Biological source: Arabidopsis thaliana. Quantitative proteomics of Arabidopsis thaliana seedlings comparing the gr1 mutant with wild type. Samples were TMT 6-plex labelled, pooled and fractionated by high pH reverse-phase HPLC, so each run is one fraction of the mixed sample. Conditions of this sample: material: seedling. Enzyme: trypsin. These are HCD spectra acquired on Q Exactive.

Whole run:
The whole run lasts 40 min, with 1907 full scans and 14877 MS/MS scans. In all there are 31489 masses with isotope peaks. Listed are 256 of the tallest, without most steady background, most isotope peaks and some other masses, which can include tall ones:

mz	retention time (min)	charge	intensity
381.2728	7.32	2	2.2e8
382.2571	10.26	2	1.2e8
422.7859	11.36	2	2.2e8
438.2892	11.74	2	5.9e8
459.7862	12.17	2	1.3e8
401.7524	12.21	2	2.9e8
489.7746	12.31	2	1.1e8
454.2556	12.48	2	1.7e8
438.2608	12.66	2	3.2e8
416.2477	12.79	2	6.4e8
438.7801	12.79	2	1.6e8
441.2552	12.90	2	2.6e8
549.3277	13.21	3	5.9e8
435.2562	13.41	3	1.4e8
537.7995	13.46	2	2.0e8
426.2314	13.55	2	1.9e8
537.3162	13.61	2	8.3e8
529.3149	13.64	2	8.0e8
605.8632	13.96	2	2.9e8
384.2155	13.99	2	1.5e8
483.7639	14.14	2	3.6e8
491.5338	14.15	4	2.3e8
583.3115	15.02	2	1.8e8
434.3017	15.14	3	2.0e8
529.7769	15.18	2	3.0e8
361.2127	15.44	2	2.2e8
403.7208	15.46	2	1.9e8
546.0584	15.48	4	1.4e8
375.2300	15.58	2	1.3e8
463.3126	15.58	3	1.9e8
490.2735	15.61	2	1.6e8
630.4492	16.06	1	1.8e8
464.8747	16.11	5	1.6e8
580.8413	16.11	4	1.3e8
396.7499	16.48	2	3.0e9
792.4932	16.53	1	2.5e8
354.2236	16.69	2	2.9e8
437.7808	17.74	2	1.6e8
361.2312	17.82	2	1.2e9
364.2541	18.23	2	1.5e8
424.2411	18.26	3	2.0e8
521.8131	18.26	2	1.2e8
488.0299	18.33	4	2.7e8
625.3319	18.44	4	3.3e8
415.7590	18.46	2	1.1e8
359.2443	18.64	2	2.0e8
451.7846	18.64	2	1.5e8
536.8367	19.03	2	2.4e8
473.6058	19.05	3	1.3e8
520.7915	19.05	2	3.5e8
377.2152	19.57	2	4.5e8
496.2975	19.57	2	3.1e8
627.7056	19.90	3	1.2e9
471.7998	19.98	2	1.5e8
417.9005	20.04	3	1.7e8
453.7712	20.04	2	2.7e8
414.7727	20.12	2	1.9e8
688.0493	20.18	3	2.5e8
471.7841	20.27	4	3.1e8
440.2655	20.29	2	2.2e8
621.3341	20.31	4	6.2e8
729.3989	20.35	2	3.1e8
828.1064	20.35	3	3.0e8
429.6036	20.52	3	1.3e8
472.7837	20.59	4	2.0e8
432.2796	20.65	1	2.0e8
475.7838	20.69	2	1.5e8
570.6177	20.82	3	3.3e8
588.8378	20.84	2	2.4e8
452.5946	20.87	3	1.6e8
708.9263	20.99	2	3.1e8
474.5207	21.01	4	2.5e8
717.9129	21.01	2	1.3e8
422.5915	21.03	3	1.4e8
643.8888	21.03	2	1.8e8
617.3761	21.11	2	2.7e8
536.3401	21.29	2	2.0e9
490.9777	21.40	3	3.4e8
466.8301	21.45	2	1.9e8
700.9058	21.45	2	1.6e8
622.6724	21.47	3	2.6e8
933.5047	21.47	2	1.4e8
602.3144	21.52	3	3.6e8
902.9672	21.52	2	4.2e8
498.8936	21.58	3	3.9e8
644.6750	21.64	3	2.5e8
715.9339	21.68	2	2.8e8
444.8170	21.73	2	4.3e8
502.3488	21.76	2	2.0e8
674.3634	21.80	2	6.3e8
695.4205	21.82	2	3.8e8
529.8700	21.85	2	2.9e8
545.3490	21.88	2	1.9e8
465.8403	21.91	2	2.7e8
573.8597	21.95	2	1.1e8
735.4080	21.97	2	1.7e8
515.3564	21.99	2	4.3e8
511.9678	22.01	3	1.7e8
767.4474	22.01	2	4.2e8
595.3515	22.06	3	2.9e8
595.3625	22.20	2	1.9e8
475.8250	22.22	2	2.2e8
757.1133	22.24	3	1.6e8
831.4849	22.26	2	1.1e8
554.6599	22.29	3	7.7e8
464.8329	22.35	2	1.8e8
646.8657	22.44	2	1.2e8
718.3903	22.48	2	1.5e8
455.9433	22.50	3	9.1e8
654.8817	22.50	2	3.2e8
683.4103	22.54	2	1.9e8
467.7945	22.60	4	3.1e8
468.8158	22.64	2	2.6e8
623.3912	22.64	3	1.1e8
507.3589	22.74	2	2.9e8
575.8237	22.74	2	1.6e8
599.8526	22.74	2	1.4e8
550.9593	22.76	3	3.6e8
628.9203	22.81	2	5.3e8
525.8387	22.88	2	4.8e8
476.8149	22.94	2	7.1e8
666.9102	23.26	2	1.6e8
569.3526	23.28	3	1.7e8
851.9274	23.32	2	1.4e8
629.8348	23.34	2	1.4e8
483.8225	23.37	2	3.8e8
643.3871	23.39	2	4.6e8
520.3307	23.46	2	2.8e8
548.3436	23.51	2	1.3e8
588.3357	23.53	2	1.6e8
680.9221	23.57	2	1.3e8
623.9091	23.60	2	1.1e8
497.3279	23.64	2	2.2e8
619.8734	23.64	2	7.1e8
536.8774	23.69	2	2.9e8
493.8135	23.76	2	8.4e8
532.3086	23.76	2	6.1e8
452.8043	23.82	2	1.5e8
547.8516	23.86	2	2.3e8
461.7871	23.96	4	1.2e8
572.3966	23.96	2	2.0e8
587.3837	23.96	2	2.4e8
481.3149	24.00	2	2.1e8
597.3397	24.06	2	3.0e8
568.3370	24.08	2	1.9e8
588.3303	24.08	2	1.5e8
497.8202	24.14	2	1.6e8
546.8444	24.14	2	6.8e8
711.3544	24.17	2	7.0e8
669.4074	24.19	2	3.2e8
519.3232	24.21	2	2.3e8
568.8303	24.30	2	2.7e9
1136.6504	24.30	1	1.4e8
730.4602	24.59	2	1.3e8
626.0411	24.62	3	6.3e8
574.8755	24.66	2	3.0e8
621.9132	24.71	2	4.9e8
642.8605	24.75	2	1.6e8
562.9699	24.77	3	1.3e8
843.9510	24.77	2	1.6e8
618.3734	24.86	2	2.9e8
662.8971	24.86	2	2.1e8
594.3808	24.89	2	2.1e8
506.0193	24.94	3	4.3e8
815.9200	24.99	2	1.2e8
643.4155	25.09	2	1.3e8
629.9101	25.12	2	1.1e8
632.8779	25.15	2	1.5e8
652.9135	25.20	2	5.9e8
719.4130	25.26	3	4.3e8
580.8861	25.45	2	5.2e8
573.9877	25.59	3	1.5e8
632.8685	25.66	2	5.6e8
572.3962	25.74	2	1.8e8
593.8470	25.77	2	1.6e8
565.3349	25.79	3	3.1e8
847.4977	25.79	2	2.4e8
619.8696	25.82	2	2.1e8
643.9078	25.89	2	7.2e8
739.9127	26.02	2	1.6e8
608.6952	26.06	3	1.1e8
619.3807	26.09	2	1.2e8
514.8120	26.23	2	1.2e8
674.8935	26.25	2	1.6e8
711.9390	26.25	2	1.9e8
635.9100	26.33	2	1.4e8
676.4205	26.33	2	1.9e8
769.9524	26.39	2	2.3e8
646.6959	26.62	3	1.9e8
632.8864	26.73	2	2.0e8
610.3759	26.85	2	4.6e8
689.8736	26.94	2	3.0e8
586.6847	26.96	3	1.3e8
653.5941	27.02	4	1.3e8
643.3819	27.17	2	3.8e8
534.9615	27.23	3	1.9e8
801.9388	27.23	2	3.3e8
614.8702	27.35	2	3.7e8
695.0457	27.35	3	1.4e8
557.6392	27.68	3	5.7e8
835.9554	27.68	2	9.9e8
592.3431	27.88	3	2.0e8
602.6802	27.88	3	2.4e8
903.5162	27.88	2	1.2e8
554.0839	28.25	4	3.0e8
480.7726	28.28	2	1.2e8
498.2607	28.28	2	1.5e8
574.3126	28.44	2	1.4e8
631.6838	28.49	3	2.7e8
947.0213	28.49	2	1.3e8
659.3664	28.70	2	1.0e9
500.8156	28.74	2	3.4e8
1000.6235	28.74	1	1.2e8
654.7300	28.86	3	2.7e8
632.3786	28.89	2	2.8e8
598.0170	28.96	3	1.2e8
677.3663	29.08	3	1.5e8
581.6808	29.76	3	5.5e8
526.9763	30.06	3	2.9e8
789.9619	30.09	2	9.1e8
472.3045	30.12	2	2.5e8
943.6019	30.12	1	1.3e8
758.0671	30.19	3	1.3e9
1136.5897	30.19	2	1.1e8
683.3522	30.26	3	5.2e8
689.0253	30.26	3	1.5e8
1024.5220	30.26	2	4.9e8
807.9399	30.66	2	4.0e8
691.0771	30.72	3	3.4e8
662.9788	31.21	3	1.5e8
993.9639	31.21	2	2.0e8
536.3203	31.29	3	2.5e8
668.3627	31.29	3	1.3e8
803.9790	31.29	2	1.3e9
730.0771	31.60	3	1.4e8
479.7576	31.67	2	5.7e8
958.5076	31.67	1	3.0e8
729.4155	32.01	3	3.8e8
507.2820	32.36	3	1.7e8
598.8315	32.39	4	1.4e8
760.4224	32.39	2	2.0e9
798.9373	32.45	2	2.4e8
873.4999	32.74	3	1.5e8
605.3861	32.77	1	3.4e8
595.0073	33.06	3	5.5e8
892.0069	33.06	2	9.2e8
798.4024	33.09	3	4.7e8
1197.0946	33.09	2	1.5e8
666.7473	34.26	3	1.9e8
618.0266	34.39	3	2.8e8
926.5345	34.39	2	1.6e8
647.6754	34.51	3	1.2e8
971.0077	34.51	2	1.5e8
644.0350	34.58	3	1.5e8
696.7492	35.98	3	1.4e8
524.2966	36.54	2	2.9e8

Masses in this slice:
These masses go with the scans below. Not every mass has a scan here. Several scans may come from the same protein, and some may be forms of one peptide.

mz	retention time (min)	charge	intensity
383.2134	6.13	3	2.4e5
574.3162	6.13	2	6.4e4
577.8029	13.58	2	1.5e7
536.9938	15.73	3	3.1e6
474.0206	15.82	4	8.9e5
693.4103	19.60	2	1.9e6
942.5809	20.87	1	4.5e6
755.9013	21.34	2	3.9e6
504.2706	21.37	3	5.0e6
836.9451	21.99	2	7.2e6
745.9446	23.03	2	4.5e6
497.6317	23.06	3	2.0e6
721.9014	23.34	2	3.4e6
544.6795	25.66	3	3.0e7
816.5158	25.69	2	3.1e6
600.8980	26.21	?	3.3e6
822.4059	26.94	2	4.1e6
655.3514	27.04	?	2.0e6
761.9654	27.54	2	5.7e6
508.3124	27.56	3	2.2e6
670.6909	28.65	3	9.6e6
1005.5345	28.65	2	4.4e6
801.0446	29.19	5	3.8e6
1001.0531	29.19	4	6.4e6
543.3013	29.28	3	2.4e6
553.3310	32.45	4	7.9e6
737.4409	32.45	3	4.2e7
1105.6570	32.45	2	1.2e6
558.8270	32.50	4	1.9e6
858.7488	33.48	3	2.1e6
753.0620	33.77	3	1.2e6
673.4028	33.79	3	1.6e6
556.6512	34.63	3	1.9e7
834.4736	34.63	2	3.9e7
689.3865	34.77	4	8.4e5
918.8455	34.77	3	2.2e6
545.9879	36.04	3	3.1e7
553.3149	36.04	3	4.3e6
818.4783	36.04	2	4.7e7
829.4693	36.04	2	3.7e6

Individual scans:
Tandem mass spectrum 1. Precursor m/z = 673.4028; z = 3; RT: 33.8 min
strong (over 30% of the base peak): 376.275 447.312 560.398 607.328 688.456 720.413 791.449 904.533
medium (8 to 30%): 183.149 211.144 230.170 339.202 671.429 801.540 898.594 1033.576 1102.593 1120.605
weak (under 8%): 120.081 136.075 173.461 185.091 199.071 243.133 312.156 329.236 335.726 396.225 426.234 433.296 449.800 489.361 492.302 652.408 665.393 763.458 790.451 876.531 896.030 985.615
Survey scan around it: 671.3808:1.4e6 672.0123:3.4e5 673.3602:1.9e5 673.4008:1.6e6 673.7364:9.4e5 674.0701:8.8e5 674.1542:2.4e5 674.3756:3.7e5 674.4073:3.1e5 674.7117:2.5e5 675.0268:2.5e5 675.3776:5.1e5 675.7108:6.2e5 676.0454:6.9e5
Candidates, best first:
#1 (tmt)-VYDIAIESPLQLAK(tmt) | 99%
Source protein: Threonine dehydratase biosynthetic, chloroplastic (OMR1, Q9ZSS6)
Interpreted peaks:
imm Y	136.075
internal-PL-CO	183.149
internal-SP	185.091
internal-PL	211.144
tag ion	230.170
internal-IE	243.133
b1	329.236
internal-PLQ	339.202
y1	376.275
internal-SPLQ	426.234
y2	447.312
y6^2	449.800
b2	492.302
y3	560.398
b3	607.328
y4-NH3	671.429
y4	688.456
b4	720.413
a5	763.458
b5	791.449
y5	801.540
y6	898.594
b6	904.533
y7	985.615
b7	1033.576
b8-H2O	1102.593
b8	1120.605

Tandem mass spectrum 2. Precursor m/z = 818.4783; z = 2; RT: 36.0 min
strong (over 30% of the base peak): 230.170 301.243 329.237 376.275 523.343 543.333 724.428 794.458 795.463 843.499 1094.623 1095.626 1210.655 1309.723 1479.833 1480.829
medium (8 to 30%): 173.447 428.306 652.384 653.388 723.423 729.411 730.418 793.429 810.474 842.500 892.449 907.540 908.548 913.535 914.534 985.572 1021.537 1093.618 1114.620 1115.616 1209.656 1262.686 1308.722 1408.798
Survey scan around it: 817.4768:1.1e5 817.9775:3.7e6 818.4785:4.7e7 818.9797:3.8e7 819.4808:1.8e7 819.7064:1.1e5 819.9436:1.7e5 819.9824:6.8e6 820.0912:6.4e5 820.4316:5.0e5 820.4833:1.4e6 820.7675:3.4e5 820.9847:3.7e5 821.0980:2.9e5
Candidates, best first:
#1 (tmt)-VVDWLAAEFK(tmt) | 99%
Source protein: Heat shock 70 kDa protein 6, chloroplastic (HSP70-6, Q9STW6)
Interpreted peaks:
tag ion	230.170
a1	301.243
b1	329.237
y1	376.275
b2	428.306
y2	523.343
b3	543.333
y3	652.384
y4	723.423
b4	729.411
y5	794.458
b5	842.500
y6	907.540
b6	913.535
y7	1093.618

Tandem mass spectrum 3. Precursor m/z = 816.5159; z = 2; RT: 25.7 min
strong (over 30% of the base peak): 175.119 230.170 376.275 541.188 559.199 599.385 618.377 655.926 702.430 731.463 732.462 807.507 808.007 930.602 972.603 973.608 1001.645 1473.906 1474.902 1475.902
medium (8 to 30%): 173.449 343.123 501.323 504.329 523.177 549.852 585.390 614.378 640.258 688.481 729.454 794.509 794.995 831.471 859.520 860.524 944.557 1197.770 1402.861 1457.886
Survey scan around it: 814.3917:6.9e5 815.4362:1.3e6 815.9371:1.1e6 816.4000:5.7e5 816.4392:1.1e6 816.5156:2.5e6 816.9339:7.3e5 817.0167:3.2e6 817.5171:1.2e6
Candidates, best first:
#1 (tmt)-TK(tmt)IEAPVLFR | 99%
Source protein: Dolichyl-diphosphooligosaccharide--protein glycosyltransferase 48 kDa subunit (OST48, Q944K2)
Interpreted peaks:
y1	175.119
tag ion	230.170
b5^2	501.323
b6^2	549.852
b7^2	599.385
b8^2	655.926
b2	688.481
y6	702.430
b9^2	729.454
p-H2O^2	807.507
p-NH3^2	808.007
y7	831.471
b4	930.602
y8	944.557
b5	1001.645
b7	1197.770

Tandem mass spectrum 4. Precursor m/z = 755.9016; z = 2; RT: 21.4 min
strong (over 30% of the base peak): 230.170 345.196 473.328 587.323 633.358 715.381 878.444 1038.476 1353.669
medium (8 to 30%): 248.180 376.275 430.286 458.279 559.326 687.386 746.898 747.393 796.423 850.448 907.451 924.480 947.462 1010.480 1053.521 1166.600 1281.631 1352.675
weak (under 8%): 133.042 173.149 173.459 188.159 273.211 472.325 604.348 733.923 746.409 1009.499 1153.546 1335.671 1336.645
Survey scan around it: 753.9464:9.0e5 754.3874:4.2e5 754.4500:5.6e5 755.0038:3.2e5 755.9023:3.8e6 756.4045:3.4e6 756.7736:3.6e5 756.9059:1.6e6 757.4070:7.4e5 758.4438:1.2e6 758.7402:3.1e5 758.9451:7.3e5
Candidates, best first:
#1 (tmt)-DLEQYC(cam)PK(tmt) | 99%
Source protein: Cinnamyl alcohol dehydrogenase 5 (CAD5, O49482)
Interpreted peaks:
imm C(cam)	133.042
tag ion	230.170
b1	345.196
y1	376.275
a2	430.286
b2	458.279
y2	473.328
a3	559.326
b3	587.323
y3	633.358
a4	687.386
b4	715.381
p-H2O^2	746.898
p-NH3^2	747.393
y4	796.423
a5	850.448
b5	878.444
y5-NH3	907.451
y5	924.480
a6	1010.480
b6	1038.476
y6	1053.521
y7	1166.600

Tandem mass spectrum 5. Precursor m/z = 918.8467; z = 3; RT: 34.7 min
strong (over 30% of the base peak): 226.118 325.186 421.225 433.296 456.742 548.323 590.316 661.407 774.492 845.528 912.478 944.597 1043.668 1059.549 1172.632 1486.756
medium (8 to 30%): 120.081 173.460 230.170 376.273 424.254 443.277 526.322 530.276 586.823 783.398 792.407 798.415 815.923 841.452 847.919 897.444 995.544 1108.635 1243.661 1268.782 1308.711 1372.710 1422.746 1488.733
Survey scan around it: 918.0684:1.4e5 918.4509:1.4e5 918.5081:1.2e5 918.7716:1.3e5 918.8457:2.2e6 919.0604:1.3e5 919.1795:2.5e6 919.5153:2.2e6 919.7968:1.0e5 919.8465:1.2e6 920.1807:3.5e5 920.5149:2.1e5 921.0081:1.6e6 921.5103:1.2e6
Candidates, best first:
#1 (tmt)-VNM(ox)PPGAFIAENPQVVALLDGK(tmt) | 99%
Source protein: Allene oxide synthase, chloroplastic (CYP74A, Q96242)
Interpreted peaks:
imm F	120.081
internal-PQ	226.118
tag ion	230.170
internal-PQV	325.186
y1	376.273
internal-PQVV	424.254
y2	433.296
b2	443.277
b3-CH4SO	526.322
y3	548.323
b3	590.316
y4	661.407
y5	774.492
y6	845.528
b7	912.478
y7	944.597
b8-CH4SO	995.544
y8	1043.668
b8	1059.549
b9-CH4SO	1108.635
b9	1172.632
b10	1243.661
y10	1268.782
b11-CH4SO	1308.711
b11	1372.710
b12	1486.756

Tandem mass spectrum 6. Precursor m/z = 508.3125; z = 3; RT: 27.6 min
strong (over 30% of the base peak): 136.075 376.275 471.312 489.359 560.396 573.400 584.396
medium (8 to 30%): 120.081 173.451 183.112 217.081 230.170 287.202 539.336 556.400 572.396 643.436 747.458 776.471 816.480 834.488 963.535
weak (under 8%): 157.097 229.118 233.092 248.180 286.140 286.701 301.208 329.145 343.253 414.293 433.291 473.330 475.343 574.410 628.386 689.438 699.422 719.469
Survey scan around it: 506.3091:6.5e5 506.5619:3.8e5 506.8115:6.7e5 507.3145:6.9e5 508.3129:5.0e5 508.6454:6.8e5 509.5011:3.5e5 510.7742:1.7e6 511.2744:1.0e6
Candidates, best first:
#1 (tmt)-AIGLYSEAIK(tmt) | 99%
Source protein: Outer envelope protein 64, chloroplastic (OEP64, Q9LVH5)
Interpreted peaks:
imm Y	136.075
internal-SE	217.081
tag ion	230.170
b1	301.208
y1	376.275
b2	414.293
b3	471.312
y2	489.359
a4	556.400
y3	560.396
b4	584.396
y4	689.438
a5	719.469
b5	747.458
y5	776.471
b6-H2O	816.480
b6	834.488
b7	963.535

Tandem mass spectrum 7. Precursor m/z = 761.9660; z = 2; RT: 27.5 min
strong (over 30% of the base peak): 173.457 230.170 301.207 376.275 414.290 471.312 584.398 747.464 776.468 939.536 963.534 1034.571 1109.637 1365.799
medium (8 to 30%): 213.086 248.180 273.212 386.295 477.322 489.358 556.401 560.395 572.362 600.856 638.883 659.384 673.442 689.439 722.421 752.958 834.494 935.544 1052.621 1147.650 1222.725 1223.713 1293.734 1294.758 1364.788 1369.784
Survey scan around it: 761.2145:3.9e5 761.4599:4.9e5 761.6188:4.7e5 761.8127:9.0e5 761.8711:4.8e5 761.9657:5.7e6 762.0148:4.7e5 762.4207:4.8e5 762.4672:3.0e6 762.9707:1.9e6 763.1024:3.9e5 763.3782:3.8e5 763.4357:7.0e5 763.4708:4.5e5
Same neutral mass as scan 6, in a different charge state and at about the same time. The peaks in common include that scan's b5, b6, b7, y1, y2, y3, y4 and y5.
Candidates, best first:
#1 (tmt)-AIGLYSEAIK(tmt) | 99%
Source protein: Outer envelope protein 64, chloroplastic (OEP64, Q9LVH5)
Interpreted peaks:
tag ion	230.170
a1	273.212
b1	301.207
y1	376.275
a2	386.295
b2	414.290
b3	471.312
y2	489.358
a4	556.401
y3	560.395
b4	584.398
y4	689.439
b5	747.464
p-H2O^2	752.958
y5	776.468
b6	834.494
a7	935.544
y6	939.536
b7	963.534
b8	1034.571
y7	1052.621
y8	1109.637
b9	1147.650
y9	1222.725

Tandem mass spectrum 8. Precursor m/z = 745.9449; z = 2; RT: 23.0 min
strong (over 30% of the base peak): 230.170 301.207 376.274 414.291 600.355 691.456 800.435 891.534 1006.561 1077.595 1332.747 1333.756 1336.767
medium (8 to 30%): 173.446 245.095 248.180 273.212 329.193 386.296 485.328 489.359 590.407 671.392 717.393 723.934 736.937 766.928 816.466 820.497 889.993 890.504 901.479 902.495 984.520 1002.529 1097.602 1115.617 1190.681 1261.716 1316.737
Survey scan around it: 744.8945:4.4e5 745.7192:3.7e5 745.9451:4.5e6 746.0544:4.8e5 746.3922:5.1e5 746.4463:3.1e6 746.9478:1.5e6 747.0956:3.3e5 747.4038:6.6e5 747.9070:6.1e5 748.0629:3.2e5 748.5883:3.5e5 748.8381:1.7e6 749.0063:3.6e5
Candidates, best first:
#1 (tmt)-ALADAETTIK(tmt) | 99%
Source protein: F20D22.4 protein (F20D22.4, O64488)
Interpreted peaks:
tag ion	230.170
a1	273.212
b1	301.207
y1	376.274
a2	386.296
b2	414.291
b3	485.328
y2	489.359
y3	590.407
b4	600.355
b5	671.392
y4	691.456
p-H2O^2	736.937
b6	800.435
y5	820.497
y6	891.534
b7	901.479
b8-H2O	984.520
b8	1002.529
y7	1006.561
y8	1077.595
b9-H2O	1097.602
b9	1115.617
y9	1190.681

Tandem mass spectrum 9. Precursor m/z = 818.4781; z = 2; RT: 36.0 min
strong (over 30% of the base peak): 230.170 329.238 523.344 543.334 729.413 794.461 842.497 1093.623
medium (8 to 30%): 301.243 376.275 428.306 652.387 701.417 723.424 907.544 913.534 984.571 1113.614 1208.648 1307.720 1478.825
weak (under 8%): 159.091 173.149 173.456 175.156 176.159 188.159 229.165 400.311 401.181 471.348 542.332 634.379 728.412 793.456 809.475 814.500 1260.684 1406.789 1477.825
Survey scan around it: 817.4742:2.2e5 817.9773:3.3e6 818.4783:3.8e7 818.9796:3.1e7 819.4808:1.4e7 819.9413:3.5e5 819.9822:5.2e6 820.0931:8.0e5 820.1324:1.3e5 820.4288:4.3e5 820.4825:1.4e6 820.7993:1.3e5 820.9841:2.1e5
The same precursor as scan 2 and at about the same time. Recurring here: scan 2's b6, y1, y2, y3, y4, y5, y6 and y7.
Candidates, best first:
#1 (tmt)-VVDWLAAEFK(tmt) | 99%
Source protein: Heat shock 70 kDa protein 6, chloroplastic (HSP70-6, Q9STW6)
Interpreted peaks:
imm W	159.091
tag ion	230.170
a1	301.243
b1	329.238
y1	376.275
a2	400.311
internal-VDW	401.181
b2	428.306
y2	523.344
b3	543.334
y3-H2O	634.379
y3	652.387
a4	701.417
y4	723.424
b4	729.413
y5	794.461
p-H2O^2	809.475
a5	814.500
b5	842.497
y6	907.544
b6	913.534
b7	984.571
y7	1093.623
b8	1113.614
y8	1208.648
b9	1260.684
y9	1307.720

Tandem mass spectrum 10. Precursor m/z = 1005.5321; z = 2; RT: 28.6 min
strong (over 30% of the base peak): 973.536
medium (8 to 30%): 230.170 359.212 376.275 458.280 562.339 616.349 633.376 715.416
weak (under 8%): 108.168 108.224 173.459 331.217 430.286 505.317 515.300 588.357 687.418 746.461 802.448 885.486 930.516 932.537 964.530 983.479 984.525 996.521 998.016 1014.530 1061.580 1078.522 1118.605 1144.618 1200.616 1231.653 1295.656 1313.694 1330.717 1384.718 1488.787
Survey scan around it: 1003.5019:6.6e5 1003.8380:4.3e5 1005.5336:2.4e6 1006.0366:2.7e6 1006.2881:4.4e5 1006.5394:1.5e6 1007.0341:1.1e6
Candidates, best first:
#1 (tmt)-EVGTVSM(ox)EWLAGEK(tmt) | 99%
Source protein: Protein MAINTENANCE OF PSII UNDER HIGH LIGHT 1 (MPH1, Q9FL44)
Interpreted peaks:
tag ion	230.170
a1	331.217
b1	359.212
y1	376.275
a2	430.286
b2	458.280
y2	505.317
b3	515.300
y3	562.339
a4	588.357
b4	616.349
y4	633.376
a5	687.418
b5	715.416
y5	746.461
b6	802.448
b7-CH4SO	885.486
y6	932.537
p-CH4SO^2	973.536
p-H2O^2	996.521
b8-CH4SO	1014.530
y7	1061.580
b8	1078.522
y8-CH4SO	1144.618
y9-CH4SO	1231.653
y9	1295.656
b10-CH4SO	1313.694
y10-CH4SO	1330.717
y12-CH4SO	1488.787

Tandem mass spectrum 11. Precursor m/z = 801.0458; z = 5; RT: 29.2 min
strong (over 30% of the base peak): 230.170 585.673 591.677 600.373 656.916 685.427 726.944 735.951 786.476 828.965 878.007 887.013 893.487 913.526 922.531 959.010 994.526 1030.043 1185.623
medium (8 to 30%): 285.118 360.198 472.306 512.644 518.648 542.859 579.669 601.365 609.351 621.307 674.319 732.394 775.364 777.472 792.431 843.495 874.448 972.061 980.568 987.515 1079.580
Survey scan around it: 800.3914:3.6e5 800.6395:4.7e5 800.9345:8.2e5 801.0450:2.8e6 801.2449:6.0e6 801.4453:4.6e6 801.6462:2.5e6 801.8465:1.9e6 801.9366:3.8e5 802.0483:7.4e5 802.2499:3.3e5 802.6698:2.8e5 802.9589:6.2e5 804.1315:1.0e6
Candidates, best first:
#1 (tmt)-EK(tmt)VVGIDLGTTNSAVAAMEGGK(tmt)PTIVTNAEGQR | 99%
Source protein: Heat shock 70 kDa protein 6, chloroplastic (HSP70-6, Q9STW6) (or a close relative)
Interpreted peaks:
tag ion	230.170
y3	360.198
internal-GGK(tmt)	472.306
b6^2	542.859
b7^2	600.373
b8^2	656.916
y6	674.319
b9^2	685.427
b10-H2O^2	726.944
b10^2	735.951
y7	775.364
b11-H2O^2	777.472
b11^2	786.476
y14^2	828.965
b12^2	843.495
b13-H2O^2	878.007
b13^2	887.013
y15^2	893.487
b14-H2O^2	913.526
b14^2	922.531
y16^2	959.010
b15^2	972.061
y9	987.515
y17^2	994.526
y18^2	1030.043
y19^2	1079.580
y11	1185.623

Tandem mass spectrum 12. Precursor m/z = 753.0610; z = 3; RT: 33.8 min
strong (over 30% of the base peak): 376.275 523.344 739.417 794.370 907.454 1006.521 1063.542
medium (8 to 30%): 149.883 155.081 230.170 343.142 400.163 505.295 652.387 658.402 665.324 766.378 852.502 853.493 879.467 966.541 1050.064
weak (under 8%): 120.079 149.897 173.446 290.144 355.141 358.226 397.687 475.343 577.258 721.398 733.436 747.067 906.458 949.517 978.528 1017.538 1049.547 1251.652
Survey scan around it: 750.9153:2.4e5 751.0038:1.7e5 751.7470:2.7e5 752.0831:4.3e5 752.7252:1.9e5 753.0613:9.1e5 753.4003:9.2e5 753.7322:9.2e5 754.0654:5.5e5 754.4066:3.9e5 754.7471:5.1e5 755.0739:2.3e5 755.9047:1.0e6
Candidates, best first:
#1 (tmt)-QFC(cam)ELVGPMNISEFK(tmt) | 99%
Source protein: Threonine dehydratase biosynthetic, chloroplastic (OMR1, Q9ZSS6)
Interpreted peaks:
imm F	120.079
internal-GP	155.081
tag ion	230.170
internal-PMN	343.142
b1	358.226
y1	376.275
internal-GPMN	400.163
b2	505.295
y2	523.344
y3	652.387
b3	665.324
y4	739.417
a4	766.378
b4	794.370
y5	852.502
b5	907.454
y6-NH3	949.517
y6	966.541
a6	978.528
b6	1006.521
b7	1063.542
y9	1251.652

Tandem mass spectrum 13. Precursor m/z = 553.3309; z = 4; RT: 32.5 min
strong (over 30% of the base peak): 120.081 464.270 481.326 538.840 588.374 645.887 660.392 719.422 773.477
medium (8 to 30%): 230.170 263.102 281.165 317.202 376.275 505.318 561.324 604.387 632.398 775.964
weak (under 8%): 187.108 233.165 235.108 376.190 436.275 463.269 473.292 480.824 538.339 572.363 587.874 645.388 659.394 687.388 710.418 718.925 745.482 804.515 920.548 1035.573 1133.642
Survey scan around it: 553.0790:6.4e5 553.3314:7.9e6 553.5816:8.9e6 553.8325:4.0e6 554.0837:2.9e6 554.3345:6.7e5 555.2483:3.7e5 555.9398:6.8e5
Candidates, best first:
#1 (tmt)-SFPVLFDVDK(tmt)VEK(tmt) | 99%
Source protein: Allene oxide synthase, chloroplastic (CYP74A, Q96242)
Interpreted peaks:
imm F	120.081
tag ion	230.170
internal-FD-CO	235.108
internal-FD	263.102
b1	317.202
internal-LFD	376.190
y1	376.275
a2	436.275
b2	464.270
internal-DK(tmt)	473.292
y4^2	481.326
y2	505.318
y5^2	538.840
b3	561.324
internal-VDK(tmt)	572.363
y6^2	588.374
y3	604.387
a4	632.398
y7^2	645.887
b4	660.392
internal-DVDK(tmt)	687.388
y8-H2O^2	710.418
y8^2	719.422
a5	745.482
b5	773.477
y9^2	775.964
b6	920.548
b7	1035.573

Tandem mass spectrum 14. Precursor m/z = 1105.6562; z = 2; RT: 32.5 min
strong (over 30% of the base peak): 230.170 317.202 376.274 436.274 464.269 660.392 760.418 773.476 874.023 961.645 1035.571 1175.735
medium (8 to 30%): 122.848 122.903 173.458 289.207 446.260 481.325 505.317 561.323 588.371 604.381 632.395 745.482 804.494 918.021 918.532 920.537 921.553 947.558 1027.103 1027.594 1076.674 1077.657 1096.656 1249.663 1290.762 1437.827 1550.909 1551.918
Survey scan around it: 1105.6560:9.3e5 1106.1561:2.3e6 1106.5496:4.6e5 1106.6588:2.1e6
The same neutral mass as scan 13, at another charge and at about the same time. The peaks in common include scan 13's b4, b5, b6, b7, y1, y2, y3 and y6^2.
Candidates, best first:
#1 (tmt)-SFPVLFDVDK(tmt)VEK(tmt) | 99%
Source protein: Allene oxide synthase, chloroplastic (CYP74A, Q96242)
Interpreted peaks:
tag ion	230.170
a1	289.207
b1	317.202
y1	376.274
a2	436.274
b2-H2O	446.260
b2	464.269
y2	505.317
b3	561.323
y6^2	588.371
y3	604.381
a4	632.395
b4	660.392
a5	745.482
b5	773.476
y11^2	874.023
b12^2	918.021
b6	920.537
y12^2	947.558
y4	961.645
b7	1035.571
y5	1076.674
p-H2O^2	1096.656
y6	1175.735
b9	1249.663
y7	1290.762
y8	1437.827
y9	1550.909
y9+i	1551.918

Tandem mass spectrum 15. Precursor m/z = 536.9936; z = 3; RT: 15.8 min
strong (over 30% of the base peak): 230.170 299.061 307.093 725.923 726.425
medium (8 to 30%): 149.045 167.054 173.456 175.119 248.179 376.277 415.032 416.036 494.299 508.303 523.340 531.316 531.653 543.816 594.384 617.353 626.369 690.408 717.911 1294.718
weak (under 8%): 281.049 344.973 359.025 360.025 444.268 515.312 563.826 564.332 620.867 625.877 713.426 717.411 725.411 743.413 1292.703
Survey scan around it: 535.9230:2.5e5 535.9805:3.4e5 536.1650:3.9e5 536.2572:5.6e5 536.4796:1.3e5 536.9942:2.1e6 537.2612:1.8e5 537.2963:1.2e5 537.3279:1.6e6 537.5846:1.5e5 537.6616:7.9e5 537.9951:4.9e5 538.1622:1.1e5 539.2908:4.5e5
Candidates, best first:
#1 (tmt)-EK(tmt)GNQAFK(tmt) | 99%
Source protein: Outer envelope protein 64, chloroplastic (OEP64, Q9LVH5)
Interpreted peaks:
tag ion	230.170
y1	376.277
b4^2	444.268
b5^2	508.303
y2	523.340
p-NH3^3	531.316
p-NH3^3+i	531.653
b6^2	543.816
y3	594.384
b7^2	617.353
y7^2	625.877

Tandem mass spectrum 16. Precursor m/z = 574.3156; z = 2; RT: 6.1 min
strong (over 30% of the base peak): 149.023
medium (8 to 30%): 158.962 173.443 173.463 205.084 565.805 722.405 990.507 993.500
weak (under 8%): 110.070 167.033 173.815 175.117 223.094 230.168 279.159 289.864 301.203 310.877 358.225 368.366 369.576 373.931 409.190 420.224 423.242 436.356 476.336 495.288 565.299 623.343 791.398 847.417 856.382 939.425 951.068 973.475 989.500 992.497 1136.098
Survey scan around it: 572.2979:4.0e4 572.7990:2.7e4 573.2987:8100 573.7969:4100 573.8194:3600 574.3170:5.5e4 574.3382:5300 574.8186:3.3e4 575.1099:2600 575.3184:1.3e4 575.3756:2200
Candidates, best first:
#1 (tmt)-AGHQVHNR | 99%
Source protein: Allene oxide synthase, chloroplastic (CYP74A, Q96242)
Interpreted peaks:
imm H	110.070
y1	175.117
tag ion	230.168
b1	301.203
b2	358.225
y3-NH3	409.190
b3	495.288
p-H2O^2	565.299
p-NH3^2	565.805
b4	623.343
b5	722.405
y7	847.417

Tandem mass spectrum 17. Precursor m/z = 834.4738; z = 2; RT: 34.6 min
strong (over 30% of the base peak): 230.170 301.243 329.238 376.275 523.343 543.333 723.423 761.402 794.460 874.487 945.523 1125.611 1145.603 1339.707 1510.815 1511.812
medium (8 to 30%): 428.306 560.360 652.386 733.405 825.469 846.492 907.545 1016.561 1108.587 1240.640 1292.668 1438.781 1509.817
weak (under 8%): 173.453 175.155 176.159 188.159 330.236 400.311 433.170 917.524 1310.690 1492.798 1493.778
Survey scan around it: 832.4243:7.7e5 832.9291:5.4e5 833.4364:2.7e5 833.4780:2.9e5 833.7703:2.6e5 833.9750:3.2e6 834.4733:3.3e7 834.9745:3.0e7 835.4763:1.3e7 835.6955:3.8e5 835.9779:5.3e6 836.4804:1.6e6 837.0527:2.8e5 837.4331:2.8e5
Relative to scan 2, the neutral mass is about 31.99 Da heavier. Recurring here: scan 2's b2, b3, y1, y2, y3, y4, y5 and y6. Moved by the same mass: that scan's b4 to 761.402, b5 to 874.487, b6 to 945.523, y7 to 1125.611.
Candidates, best first:
#1 (tmt)-VVDW(diox)LAAEFK(tmt) | 90%
Source protein: Heat shock 70 kDa protein 6, chloroplastic (HSP70-6, Q9STW6)
Interpreted peaks:
tag ion	230.170
a1	301.243
b1	329.238
y1	376.275
a2	400.311
b2	428.306
internal-VDW(diox)	433.170
y2	523.343
b3	543.333
y3	652.386
y4	723.423
a4	733.405
b4	761.402
y5	794.460
p-H2O^2	825.469
a5	846.492
b5	874.487
y6	907.545
a6	917.524
b6	945.523
b7	1016.561
y7-NH3	1108.587
y7	1125.611
b8	1145.603
y8	1240.640
b9	1292.668
y9	1339.707

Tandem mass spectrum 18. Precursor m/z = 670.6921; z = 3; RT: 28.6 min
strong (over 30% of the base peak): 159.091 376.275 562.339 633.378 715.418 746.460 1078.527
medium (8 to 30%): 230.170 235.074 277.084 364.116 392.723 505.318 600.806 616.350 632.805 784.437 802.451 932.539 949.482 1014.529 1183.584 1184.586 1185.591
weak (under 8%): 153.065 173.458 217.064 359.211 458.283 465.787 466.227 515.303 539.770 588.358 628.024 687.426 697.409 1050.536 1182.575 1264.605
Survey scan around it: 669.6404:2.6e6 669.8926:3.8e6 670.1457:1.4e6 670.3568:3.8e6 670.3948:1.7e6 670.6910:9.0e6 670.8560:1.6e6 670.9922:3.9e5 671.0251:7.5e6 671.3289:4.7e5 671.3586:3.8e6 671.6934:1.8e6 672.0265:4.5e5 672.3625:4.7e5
Same neutral mass as scan 10, at another charge and at about the same time. Shared peaks include that scan's b6, b8, y1, y2, y3, y4, y5 and y6.
Candidates, best first:
#1 (tmt)-EVGTVSM(ox)EWLAGEK(tmt) | 99%
Source protein: Protein MAINTENANCE OF PSII UNDER HIGH LIGHT 1 (MPH1, Q9FL44)
Interpreted peaks:
imm W	159.091
internal-SM(ox)-H2O	217.064
tag ion	230.170
internal-SM(ox)	235.074
internal-M(ox)E	277.084
b1	359.211
internal-SM(ox)E	364.116
y1	376.275
b2	458.283
y2	505.318
b3	515.303
y3	562.339
a4	588.358
b4	616.350
y4	633.378
a5	687.426
b5-H2O	697.409
b5	715.418
y5	746.460
b6-H2O	784.437
b6	802.451
y6	932.539
b7	949.482
b8-CH4SO	1014.529
a8	1050.536
b8	1078.527
b9	1264.605

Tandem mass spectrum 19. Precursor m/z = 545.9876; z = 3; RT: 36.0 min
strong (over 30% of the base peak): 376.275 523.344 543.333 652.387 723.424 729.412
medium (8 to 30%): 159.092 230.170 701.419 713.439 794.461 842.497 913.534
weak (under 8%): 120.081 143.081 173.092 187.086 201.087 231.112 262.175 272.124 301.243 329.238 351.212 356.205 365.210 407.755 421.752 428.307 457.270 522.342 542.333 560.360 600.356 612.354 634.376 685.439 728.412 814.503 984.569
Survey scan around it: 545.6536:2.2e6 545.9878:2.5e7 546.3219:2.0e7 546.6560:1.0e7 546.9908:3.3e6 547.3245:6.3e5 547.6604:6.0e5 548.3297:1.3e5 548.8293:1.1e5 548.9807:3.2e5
The same neutral mass as scan 9, in a different charge state and at about the same time. Shared peaks include scan 9's b5, b6, b7, y1, y2, y3, y4 and y5.
Candidates, best first:
#1 (tmt)-VVDWLAAEFK(tmt) | 99%
Source protein: Heat shock 70 kDa protein 6, chloroplastic (HSP70-6, Q9STW6)
Interpreted peaks:
imm F	120.081
internal-AA	143.081
imm W	159.092
internal-AE-CO	173.092
internal-AE	201.087
tag ion	230.170
y2^2	262.175
internal-AAE	272.124
a1	301.243
b1	329.238
y7^3	365.210
y1	376.275
b2	428.307
y2	523.344
b3	543.333
y3-H2O	634.376
y3	652.387
a4	701.419
y4	723.424
b4	729.412
y5	794.461
a5	814.503
b5	842.497
b6	913.534
b7	984.569

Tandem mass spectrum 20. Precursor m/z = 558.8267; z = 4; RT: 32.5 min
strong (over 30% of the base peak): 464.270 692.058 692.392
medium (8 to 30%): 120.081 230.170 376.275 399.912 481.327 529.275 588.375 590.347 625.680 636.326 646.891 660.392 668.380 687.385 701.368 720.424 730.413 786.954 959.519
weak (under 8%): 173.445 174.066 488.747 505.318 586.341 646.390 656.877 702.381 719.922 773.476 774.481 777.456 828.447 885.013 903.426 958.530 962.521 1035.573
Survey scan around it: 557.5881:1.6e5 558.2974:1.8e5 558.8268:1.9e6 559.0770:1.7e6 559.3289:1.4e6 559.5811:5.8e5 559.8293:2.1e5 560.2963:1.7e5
Against scan 14, this peptide measures about 21.98 Da heavier. The peaks in common include scan 14's b2, b4, b5, y1, y2 and y6^2. Shifted by that mass, divided by the ion's charge: scan 14's y11^2 to 885.013.
Candidates, best first:
#1 (tmt)-SFPVLFDVDK(tmt)VEK(tmt) with a sodium ion in place of a proton (+21.982 Da); the site is not settled | 90%
Source protein: Allene oxide synthase, chloroplastic (CYP74A, Q96242)
Interpreted peaks:
imm F	120.081
tag ion	230.170
y1	376.275
b2	464.270
y4^2	481.327
y2	505.318
y6^2	588.375
y11^3	590.347
y7^2	656.877
b4	660.392
y8^2	730.413
b5	773.476
y9^2	786.954
y11^2	885.013

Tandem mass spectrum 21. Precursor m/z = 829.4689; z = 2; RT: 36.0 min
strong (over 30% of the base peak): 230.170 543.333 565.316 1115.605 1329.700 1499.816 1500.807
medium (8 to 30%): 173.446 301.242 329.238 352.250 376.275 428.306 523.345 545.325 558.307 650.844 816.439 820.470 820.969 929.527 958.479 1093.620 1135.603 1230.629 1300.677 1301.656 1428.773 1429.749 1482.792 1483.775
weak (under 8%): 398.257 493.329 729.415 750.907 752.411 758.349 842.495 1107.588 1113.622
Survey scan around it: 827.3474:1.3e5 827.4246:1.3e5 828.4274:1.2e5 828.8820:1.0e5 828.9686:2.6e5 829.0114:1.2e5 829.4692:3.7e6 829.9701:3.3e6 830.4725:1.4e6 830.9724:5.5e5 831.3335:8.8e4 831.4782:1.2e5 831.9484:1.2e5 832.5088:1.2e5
Compared with scan 2, this peptide measures about 21.98 Da heavier. Shared peaks include scan 2's b1, b2, b3, b4, b5, y1 and y2. Moved by the same mass: that scan's y5 to 816.439, y6 to 929.527, y7 to 1115.605.
Candidates, best first:
#1 (tmt)-VVDWLAAEFK(tmt) with a sodium ion in place of a proton (+21.982 Da) (unlocalised) | 90%
Source protein: Heat shock 70 kDa protein 6, chloroplastic (HSP70-6, Q9STW6)
Interpreted peaks:
tag ion	230.170
a1	301.242
b1	329.238
y1	376.275
b2	428.306
y2	523.345
b3	543.333
y7^2	558.307
b4	729.415
y5	816.439
p-H2O^2	820.470
p-H2O^2+i	820.969
b5	842.495
y6	929.527
y7	1115.605
b8	1135.603
y8	1230.629
y9	1329.700

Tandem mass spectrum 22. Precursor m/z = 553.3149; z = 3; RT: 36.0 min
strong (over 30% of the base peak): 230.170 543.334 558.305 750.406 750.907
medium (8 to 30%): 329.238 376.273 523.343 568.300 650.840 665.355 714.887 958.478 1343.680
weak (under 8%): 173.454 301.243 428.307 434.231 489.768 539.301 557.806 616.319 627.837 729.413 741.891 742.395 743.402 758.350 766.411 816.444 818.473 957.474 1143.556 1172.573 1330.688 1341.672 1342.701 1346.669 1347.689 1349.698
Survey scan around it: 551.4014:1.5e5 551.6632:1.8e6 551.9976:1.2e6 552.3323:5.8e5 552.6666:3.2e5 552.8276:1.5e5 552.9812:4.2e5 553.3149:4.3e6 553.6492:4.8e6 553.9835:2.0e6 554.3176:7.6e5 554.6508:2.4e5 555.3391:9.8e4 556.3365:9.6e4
Same neutral mass as scan 21, at another charge and at about the same time. Recurring here: scan 21's b1, b2, b3, b4, y1, y2, y5 and y7^2.
Candidates, best first:
#1 (tmt)-VVDWLAAEFK(tmt), carrying a sodium ion in place of a proton (+21.982 Da) at an undetermined site | 90%
Source protein: Heat shock 70 kDa protein 6, chloroplastic (HSP70-6, Q9STW6)
Interpreted peaks:
tag ion	230.170
a1	301.243
b1	329.238
y1	376.273
b2	428.307
y2	523.343
b3	543.334
y7^2	558.305
y9^2	665.355
b4	729.413
y5	816.444

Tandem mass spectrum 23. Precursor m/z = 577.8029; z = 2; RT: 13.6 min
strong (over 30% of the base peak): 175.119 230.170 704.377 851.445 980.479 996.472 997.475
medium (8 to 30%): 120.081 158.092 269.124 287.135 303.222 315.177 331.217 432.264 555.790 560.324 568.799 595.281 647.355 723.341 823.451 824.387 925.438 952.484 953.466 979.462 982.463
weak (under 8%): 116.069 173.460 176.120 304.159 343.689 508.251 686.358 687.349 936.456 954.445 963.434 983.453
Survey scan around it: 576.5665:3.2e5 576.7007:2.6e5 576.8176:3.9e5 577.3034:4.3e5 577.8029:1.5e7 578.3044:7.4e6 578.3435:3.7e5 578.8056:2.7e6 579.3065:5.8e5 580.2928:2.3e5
Candidates, best first:
#1 (tmt)-TTQSGFER | 99%
Source protein: Uricase (At2g26230, O04420)
Interpreted peaks:
imm F	120.081
y1-NH3	158.092
y1	175.119
y1+i	176.120
tag ion	230.170
y2-NH3	287.135
a1	303.222
y2	304.159
b1	331.217
b2	432.264
y4	508.251
b3	560.324
p-H2O^2	568.799
y5	595.281
b4	647.355
b5-NH3	687.349
b5	704.377
y6	723.341
a6	823.451
y7	824.387
b6	851.445
b7	980.479

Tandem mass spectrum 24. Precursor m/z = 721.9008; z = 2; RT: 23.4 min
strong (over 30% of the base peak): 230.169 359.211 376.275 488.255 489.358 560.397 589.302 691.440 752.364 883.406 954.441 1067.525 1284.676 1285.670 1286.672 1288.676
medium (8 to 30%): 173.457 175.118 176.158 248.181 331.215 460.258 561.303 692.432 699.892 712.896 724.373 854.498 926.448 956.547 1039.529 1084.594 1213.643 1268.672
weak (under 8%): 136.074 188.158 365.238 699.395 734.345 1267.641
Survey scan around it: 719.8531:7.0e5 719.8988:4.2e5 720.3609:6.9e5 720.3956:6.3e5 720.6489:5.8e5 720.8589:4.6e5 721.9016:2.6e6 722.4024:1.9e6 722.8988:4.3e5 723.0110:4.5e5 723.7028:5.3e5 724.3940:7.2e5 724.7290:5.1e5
Candidates, best first:
#1 (tmt)-EETYMAIK(tmt) | 99%
Source protein: Carboxyl-terminal-processing peptidase 2, chloroplastic (CTPA2, O23614)
Interpreted peaks:
imm Y	136.074
tag ion	230.169
a1	331.215
b1	359.211
y1	376.275
a2	460.258
b2	488.255
y2	489.358
y3	560.397
a3	561.303
b3	589.302
y4	691.440
p-H2O^2	712.896
a4	724.373
b4	752.364
y5	854.498
b5	883.406
a6	926.448
b6	954.441
a7	1039.529
b7	1067.525
y7	1084.594

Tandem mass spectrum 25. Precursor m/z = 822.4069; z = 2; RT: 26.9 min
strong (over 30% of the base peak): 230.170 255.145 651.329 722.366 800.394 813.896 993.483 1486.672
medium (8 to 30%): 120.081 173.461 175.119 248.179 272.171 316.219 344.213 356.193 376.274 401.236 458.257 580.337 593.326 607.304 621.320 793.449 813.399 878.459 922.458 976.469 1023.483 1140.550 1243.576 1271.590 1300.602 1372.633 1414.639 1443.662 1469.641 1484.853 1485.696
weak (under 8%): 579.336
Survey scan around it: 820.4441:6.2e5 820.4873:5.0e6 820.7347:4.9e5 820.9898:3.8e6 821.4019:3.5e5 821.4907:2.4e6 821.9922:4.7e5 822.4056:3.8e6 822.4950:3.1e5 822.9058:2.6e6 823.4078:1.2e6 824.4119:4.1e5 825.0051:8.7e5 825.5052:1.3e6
Candidates, best first:
#1 (tmt)-NGGYTVGDFMTPR | 99%
Source protein: CBS domain-containing protein CBSX2, chloroplastic (CBSX2, Q9C5D0)
Interpreted peaks:
imm F	120.081
y1	175.119
tag ion	230.170
y2-NH3	255.145
y2	272.171
a1	316.219
b1	344.213
y3-NH3	356.193
b2	401.236
b3	458.257
a4	593.326
b4	621.320
y5	651.329
b5	722.366
p-H2O^2	813.399
p-NH3^2	813.896
b7	878.459
b8	993.483
y9	1023.483
b9	1140.550
y11	1243.576
b10	1271.590
y12	1300.602
b11	1372.633

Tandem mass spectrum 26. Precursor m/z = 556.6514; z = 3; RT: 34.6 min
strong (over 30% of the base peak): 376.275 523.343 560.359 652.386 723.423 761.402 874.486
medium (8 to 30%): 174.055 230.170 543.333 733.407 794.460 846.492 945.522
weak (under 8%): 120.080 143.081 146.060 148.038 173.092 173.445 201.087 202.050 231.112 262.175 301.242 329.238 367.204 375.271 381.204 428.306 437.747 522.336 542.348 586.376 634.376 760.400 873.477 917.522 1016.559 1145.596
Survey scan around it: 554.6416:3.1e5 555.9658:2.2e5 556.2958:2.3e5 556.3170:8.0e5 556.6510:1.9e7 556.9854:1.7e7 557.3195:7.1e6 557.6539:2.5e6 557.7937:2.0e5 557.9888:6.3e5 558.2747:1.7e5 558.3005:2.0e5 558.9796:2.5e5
The same neutral mass as scan 17, in a different charge state and at about the same time. The peaks in common include that scan's b6, b7, b8, y1, y2, y3, y4 and y5.
Candidates, best first:
#1 (tmt)-VVDW(diox)LAAEFK(tmt) | 90%
Source protein: Heat shock 70 kDa protein 6, chloroplastic (HSP70-6, Q9STW6)
Interpreted peaks:
imm F	120.080
internal-AA	143.081
internal-AE-CO	173.092
internal-AE	201.087
tag ion	230.170
y2^2	262.175
a1	301.242
b1	329.238
y1	376.275
b2	428.306
y2	523.343
b3	543.333
y3-H2O	634.376
y3	652.386
y4	723.423
a4	733.407
b4	761.402
y5	794.460
a5	846.492
b5	874.486
a6	917.522
b6	945.522
b7	1016.559
b8	1145.596

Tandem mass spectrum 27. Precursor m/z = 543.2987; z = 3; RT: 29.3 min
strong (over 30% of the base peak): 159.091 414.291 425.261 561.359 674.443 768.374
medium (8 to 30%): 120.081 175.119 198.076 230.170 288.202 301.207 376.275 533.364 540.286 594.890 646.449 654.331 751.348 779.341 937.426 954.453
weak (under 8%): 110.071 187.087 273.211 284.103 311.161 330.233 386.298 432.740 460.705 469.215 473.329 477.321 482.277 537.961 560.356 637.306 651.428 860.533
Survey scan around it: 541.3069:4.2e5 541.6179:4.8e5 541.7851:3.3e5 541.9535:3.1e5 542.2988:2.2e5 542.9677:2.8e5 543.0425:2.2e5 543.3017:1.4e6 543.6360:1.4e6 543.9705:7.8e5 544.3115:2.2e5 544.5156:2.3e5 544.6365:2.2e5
Candidates, best first:
#1 (tmt)-ALFLWNNDHIR | 99%
Source protein: Serine/threonine protein phosphatase 2A 59 kDa regulatory subunit B' zeta isoform (B'ZETA, Q9LVE2) (or a close relative)
Interpreted peaks:
imm H	110.071
imm F	120.081
imm W	159.091
y1	175.119
tag ion	230.170
a1	273.211
y2	288.202
b1	301.207
a2	386.298
b2	414.291
y3	425.261
y7-NH3^2	469.215
a3	533.364
y4	540.286
b3	561.359
y5-NH3	637.306
a4	646.449
y5	654.331
b4	674.443
y6-NH3	751.348
y6	768.374
y7-NH3	937.426
y7	954.453

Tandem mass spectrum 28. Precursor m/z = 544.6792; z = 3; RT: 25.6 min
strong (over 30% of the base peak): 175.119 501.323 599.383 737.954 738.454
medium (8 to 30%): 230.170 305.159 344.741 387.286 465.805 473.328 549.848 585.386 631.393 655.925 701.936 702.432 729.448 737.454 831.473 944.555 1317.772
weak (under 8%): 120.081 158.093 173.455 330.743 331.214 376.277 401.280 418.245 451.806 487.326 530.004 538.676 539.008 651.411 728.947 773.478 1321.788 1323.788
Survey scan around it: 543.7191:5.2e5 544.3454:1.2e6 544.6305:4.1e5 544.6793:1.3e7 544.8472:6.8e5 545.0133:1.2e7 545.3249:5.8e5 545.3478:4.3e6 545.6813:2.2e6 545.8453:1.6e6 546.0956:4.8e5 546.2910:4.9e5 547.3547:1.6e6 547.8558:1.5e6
The same neutral mass as scan 3, in a different charge state and at about the same time. Shared peaks include that scan's b5^2, b6^2, b7^2, b8^2, y1, y6, y7 and y8.
Candidates, best first:
#1 (tmt)-TK(tmt)IEAPVLFR | 99%
Source protein: Dolichyl-diphosphooligosaccharide--protein glycosyltransferase 48 kDa subunit (OST48, Q944K2)
Interpreted peaks:
imm F	120.081
y1-NH3	158.093
y1	175.119
tag ion	230.170
y2-NH3	305.159
b1	331.214
b2^2	344.741
b3^2	401.280
y3-NH3	418.245
b4^2	465.805
b5^2	501.323
p-H2O^3	538.676
p-NH3^3	539.008
b6^2	549.848
b7^2	599.383
y5	631.393
y9^2	651.411
b8^2	655.925
y6	702.432
y7	831.473
y8	944.555

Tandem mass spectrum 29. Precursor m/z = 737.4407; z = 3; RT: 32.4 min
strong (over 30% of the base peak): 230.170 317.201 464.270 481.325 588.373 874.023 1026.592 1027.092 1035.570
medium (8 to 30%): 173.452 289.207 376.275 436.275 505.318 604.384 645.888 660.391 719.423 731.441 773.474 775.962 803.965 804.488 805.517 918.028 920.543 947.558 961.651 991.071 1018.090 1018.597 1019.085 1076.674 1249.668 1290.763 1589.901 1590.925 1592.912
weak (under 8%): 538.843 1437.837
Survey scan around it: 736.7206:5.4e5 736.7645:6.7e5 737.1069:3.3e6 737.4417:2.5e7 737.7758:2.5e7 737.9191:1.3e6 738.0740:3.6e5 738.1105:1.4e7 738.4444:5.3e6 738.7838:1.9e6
The same neutral mass as scan 14, in a different charge state and at about the same time. Shared peaks include scan 14's y3, y4, y5, y6^2, y7, y8, y11^2 and y12^2.
Candidates, best first:
#1 (tmt)-SFPVLFDVDK(tmt)VEK(tmt) | 99%
Source protein: Allene oxide synthase, chloroplastic (CYP74A, Q96242)
Interpreted peaks:
tag ion	230.170
a1	289.207
b1	317.201
y1	376.275
a2	436.275
b2	464.270
y4^2	481.325
y2	505.318
y5^2	538.843
y6^2	588.373
y3	604.384
y7^2	645.888
b4	660.391
y8^2	719.423
p-H2O^3	731.441
b5	773.474
y9^2	775.962
b10^2	803.965
y11^2	874.023
b12^2	918.028
b6	920.543
y12^2	947.558
y4	961.651
b7	1035.570
y5	1076.674
b9	1249.668
y7	1290.763
y8	1437.837
b10-NH3	1589.901

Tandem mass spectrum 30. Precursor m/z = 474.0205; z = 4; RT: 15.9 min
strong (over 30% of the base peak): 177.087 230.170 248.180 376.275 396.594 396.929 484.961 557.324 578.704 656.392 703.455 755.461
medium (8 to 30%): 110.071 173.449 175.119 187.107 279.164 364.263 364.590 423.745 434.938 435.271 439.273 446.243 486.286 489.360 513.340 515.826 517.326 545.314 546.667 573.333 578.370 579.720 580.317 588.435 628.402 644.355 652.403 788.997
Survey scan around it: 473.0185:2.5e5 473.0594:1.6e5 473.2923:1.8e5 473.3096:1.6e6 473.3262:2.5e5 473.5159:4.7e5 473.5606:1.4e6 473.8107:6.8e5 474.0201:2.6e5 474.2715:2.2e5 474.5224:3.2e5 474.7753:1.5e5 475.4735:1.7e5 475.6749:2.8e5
Candidates, best first: no confident match

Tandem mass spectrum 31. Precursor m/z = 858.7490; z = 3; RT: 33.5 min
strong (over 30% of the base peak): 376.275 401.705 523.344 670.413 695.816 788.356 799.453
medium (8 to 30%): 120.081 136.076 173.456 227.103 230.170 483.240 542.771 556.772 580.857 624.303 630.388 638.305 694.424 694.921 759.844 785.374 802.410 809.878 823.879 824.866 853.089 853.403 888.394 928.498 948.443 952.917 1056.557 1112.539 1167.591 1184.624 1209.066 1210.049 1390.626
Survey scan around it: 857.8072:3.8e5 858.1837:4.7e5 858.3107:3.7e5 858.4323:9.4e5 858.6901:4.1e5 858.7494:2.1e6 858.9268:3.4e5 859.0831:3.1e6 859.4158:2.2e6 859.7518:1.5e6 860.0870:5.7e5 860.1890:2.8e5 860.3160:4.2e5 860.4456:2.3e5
Candidates, best first:
#1 (tmt)-DRWDYFYDQGAEEFFK(tmt) | 99%
Source protein: Allene oxide synthase, chloroplastic (CYP74A, Q96242)
Interpreted peaks:
imm F	120.081
imm Y	136.076
tag ion	230.170
y1	376.275
b4^2	401.705
b5^2	483.240
y2	523.344
b6^2	556.772
b7^2	638.305
y3	670.413
b8^2	695.816
b9^2	759.844
b4-NH3	785.374
b10^2	788.356
y4	799.453
b4	802.410
b11^2	823.879
b12^2	888.394
y5	928.498
b5-NH3	948.443
b13^2	952.917
y7	1056.557
b6	1112.539
y8-NH3	1167.591
y8	1184.624
b8	1390.626

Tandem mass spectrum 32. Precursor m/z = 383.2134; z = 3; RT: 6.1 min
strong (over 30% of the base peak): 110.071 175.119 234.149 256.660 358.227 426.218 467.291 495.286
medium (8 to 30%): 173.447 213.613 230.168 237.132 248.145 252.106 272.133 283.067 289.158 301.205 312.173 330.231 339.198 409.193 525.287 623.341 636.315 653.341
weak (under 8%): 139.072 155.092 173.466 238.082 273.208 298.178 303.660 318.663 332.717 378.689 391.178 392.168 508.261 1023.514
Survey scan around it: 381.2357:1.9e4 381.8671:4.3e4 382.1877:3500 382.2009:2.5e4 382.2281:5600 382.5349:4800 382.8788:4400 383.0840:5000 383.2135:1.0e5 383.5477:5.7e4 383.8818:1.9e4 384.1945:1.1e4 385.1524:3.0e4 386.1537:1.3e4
Same neutral mass as scan 16, in a different charge state and at about the same time. Shared peaks include that scan's b1, b2, b3, b4 and y1.
Candidates, best first:
#1 (tmt)-AGHQVHNR | 99%
Source protein: Allene oxide synthase, chloroplastic (CYP74A, Q96242)
Interpreted peaks:
imm H	110.071
y1	175.119
y3^2	213.613
tag ion	230.168
internal-VH	237.132
b3^2	248.145
internal-HN	252.106
y2-NH3	272.133
a1	273.208
y2	289.158
b1	301.205
b4-NH3^2	303.660
b4^2	312.173
y5-NH3^2	318.663
a2	330.231
b2	358.227
y3-NH3	409.193
y3	426.218
a3	467.291
b3	495.286
y4-NH3	508.261
y4	525.287
b4	623.341
y5-NH3	636.315
y5	653.341

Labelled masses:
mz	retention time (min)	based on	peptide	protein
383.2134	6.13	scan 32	(tmt)-AGHQVHNR	CYP74A
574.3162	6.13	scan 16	(tmt)-AGHQVHNR	CYP74A
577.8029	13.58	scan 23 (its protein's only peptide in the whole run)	(tmt)-TTQSGFER	At2g26230 (rests on one peptide)
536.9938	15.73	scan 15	(tmt)-EK(tmt)GNQAFK(tmt)	OEP64
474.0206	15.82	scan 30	unknown	-
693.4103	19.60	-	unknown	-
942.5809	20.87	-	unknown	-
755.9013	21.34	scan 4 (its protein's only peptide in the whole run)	(tmt)-DLEQYC(cam)PK(tmt)	CAD5 (rests on one peptide)
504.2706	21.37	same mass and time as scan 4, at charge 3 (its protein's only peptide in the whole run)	(tmt)-DLEQYC(cam)PK(tmt)	CAD5 (rests on one peptide)
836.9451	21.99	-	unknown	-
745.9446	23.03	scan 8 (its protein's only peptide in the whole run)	(tmt)-ALADAETTIK(tmt)	F20D22.4 (rests on one peptide)
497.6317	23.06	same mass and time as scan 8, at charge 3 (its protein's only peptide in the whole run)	(tmt)-ALADAETTIK(tmt)	F20D22.4 (rests on one peptide)
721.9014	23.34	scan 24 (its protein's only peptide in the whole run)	(tmt)-EETYMAIK(tmt)	CTPA2 (rests on one peptide)
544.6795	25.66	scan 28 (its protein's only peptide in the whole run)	(tmt)-TK(tmt)IEAPVLFR	OST48 (rests on one peptide)
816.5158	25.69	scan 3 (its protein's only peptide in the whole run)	(tmt)-TK(tmt)IEAPVLFR	OST48 (rests on one peptide)
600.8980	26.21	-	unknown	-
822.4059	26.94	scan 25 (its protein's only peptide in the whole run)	(tmt)-NGGYTVGDFMTPR	CBSX2 (rests on one peptide)
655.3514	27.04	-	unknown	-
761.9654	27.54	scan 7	(tmt)-AIGLYSEAIK(tmt)	OEP64
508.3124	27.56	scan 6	(tmt)-AIGLYSEAIK(tmt)	OEP64
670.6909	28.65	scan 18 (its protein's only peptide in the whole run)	(tmt)-EVGTVSM(ox)EWLAGEK(tmt)	MPH1 (rests on one peptide)
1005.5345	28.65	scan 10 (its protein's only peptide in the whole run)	(tmt)-EVGTVSM(ox)EWLAGEK(tmt)	MPH1 (rests on one peptide)
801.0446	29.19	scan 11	(tmt)-EK(tmt)VVGIDLGTTNSAVAAMEGGK(tmt)PTIVTNAEGQR	HSP70-6 (or a close relative)
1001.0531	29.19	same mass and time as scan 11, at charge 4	(tmt)-EK(tmt)VVGIDLGTTNSAVAAMEGGK(tmt)PTIVTNAEGQR	HSP70-6 (or a close relative)
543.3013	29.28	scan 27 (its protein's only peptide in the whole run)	(tmt)-ALFLWNNDHIR	B'ZETA (or a close relative) (rests on one peptide)
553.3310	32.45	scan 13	(tmt)-SFPVLFDVDK(tmt)VEK(tmt)	CYP74A
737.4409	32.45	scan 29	(tmt)-SFPVLFDVDK(tmt)VEK(tmt)	CYP74A
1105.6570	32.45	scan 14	(tmt)-SFPVLFDVDK(tmt)VEK(tmt)	CYP74A
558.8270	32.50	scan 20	(tmt)-SFPVLFDVDK(tmt)VEK(tmt) with a sodium ion in place of a proton (+21.982 Da); the site is not settled	CYP74A
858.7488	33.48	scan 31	(tmt)-DRWDYFYDQGAEEFFK(tmt)	CYP74A
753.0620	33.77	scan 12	(tmt)-QFC(cam)ELVGPMNISEFK(tmt)	OMR1
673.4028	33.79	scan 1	(tmt)-VYDIAIESPLQLAK(tmt)	OMR1
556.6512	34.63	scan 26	(tmt)-VVDW(diox)LAAEFK(tmt)	HSP70-6
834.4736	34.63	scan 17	(tmt)-VVDW(diox)LAAEFK(tmt)	HSP70-6
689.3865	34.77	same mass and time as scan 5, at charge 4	(tmt)-VNM(ox)PPGAFIAENPQVVALLDGK(tmt)	CYP74A
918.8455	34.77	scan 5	(tmt)-VNM(ox)PPGAFIAENPQVVALLDGK(tmt)	CYP74A
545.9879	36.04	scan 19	(tmt)-VVDWLAAEFK(tmt)	HSP70-6
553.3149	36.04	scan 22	(tmt)-VVDWLAAEFK(tmt) and a sodium ion in place of a proton (+21.982 Da), position not fixed by the fragments	HSP70-6
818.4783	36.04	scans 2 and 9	(tmt)-VVDWLAAEFK(tmt)	HSP70-6
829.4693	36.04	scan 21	(tmt)-VVDWLAAEFK(tmt) plus a sodium ion in place of a proton (+21.982 Da), site not determined	HSP70-6

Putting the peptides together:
- Scans 1 and 12: 2 peptides of Threonine dehydratase biosynthetic, chloroplastic (OMR1, Q9ZSS6). These scans cover residues 104-117 and 434-448 of its 592 residues.
- Scans 2, 9, 11, 17, 19, 21, 22 and 26: 2 peptides of Heat shock 70 kDa protein 6, chloroplastic (HSP70-6, Q9STW6). These scans cover residues 78-110 and 307-316 of its 718 residues. 1 of the peptides could also come from a close relative.
- Scans 5, 13, 14, 16, 20, 29, 31 and 32: 4 peptides of Allene oxide synthase, chloroplastic (CYP74A, Q96242). These scans cover residues 71-86, 99-133 and 340-347 of its 518 residues.
- Scans 6, 7 and 15: 2 peptides of Outer envelope protein 64, chloroplastic (OEP64, Q9LVH5). These scans cover residues 479-486 and 493-502 of its 589 residues.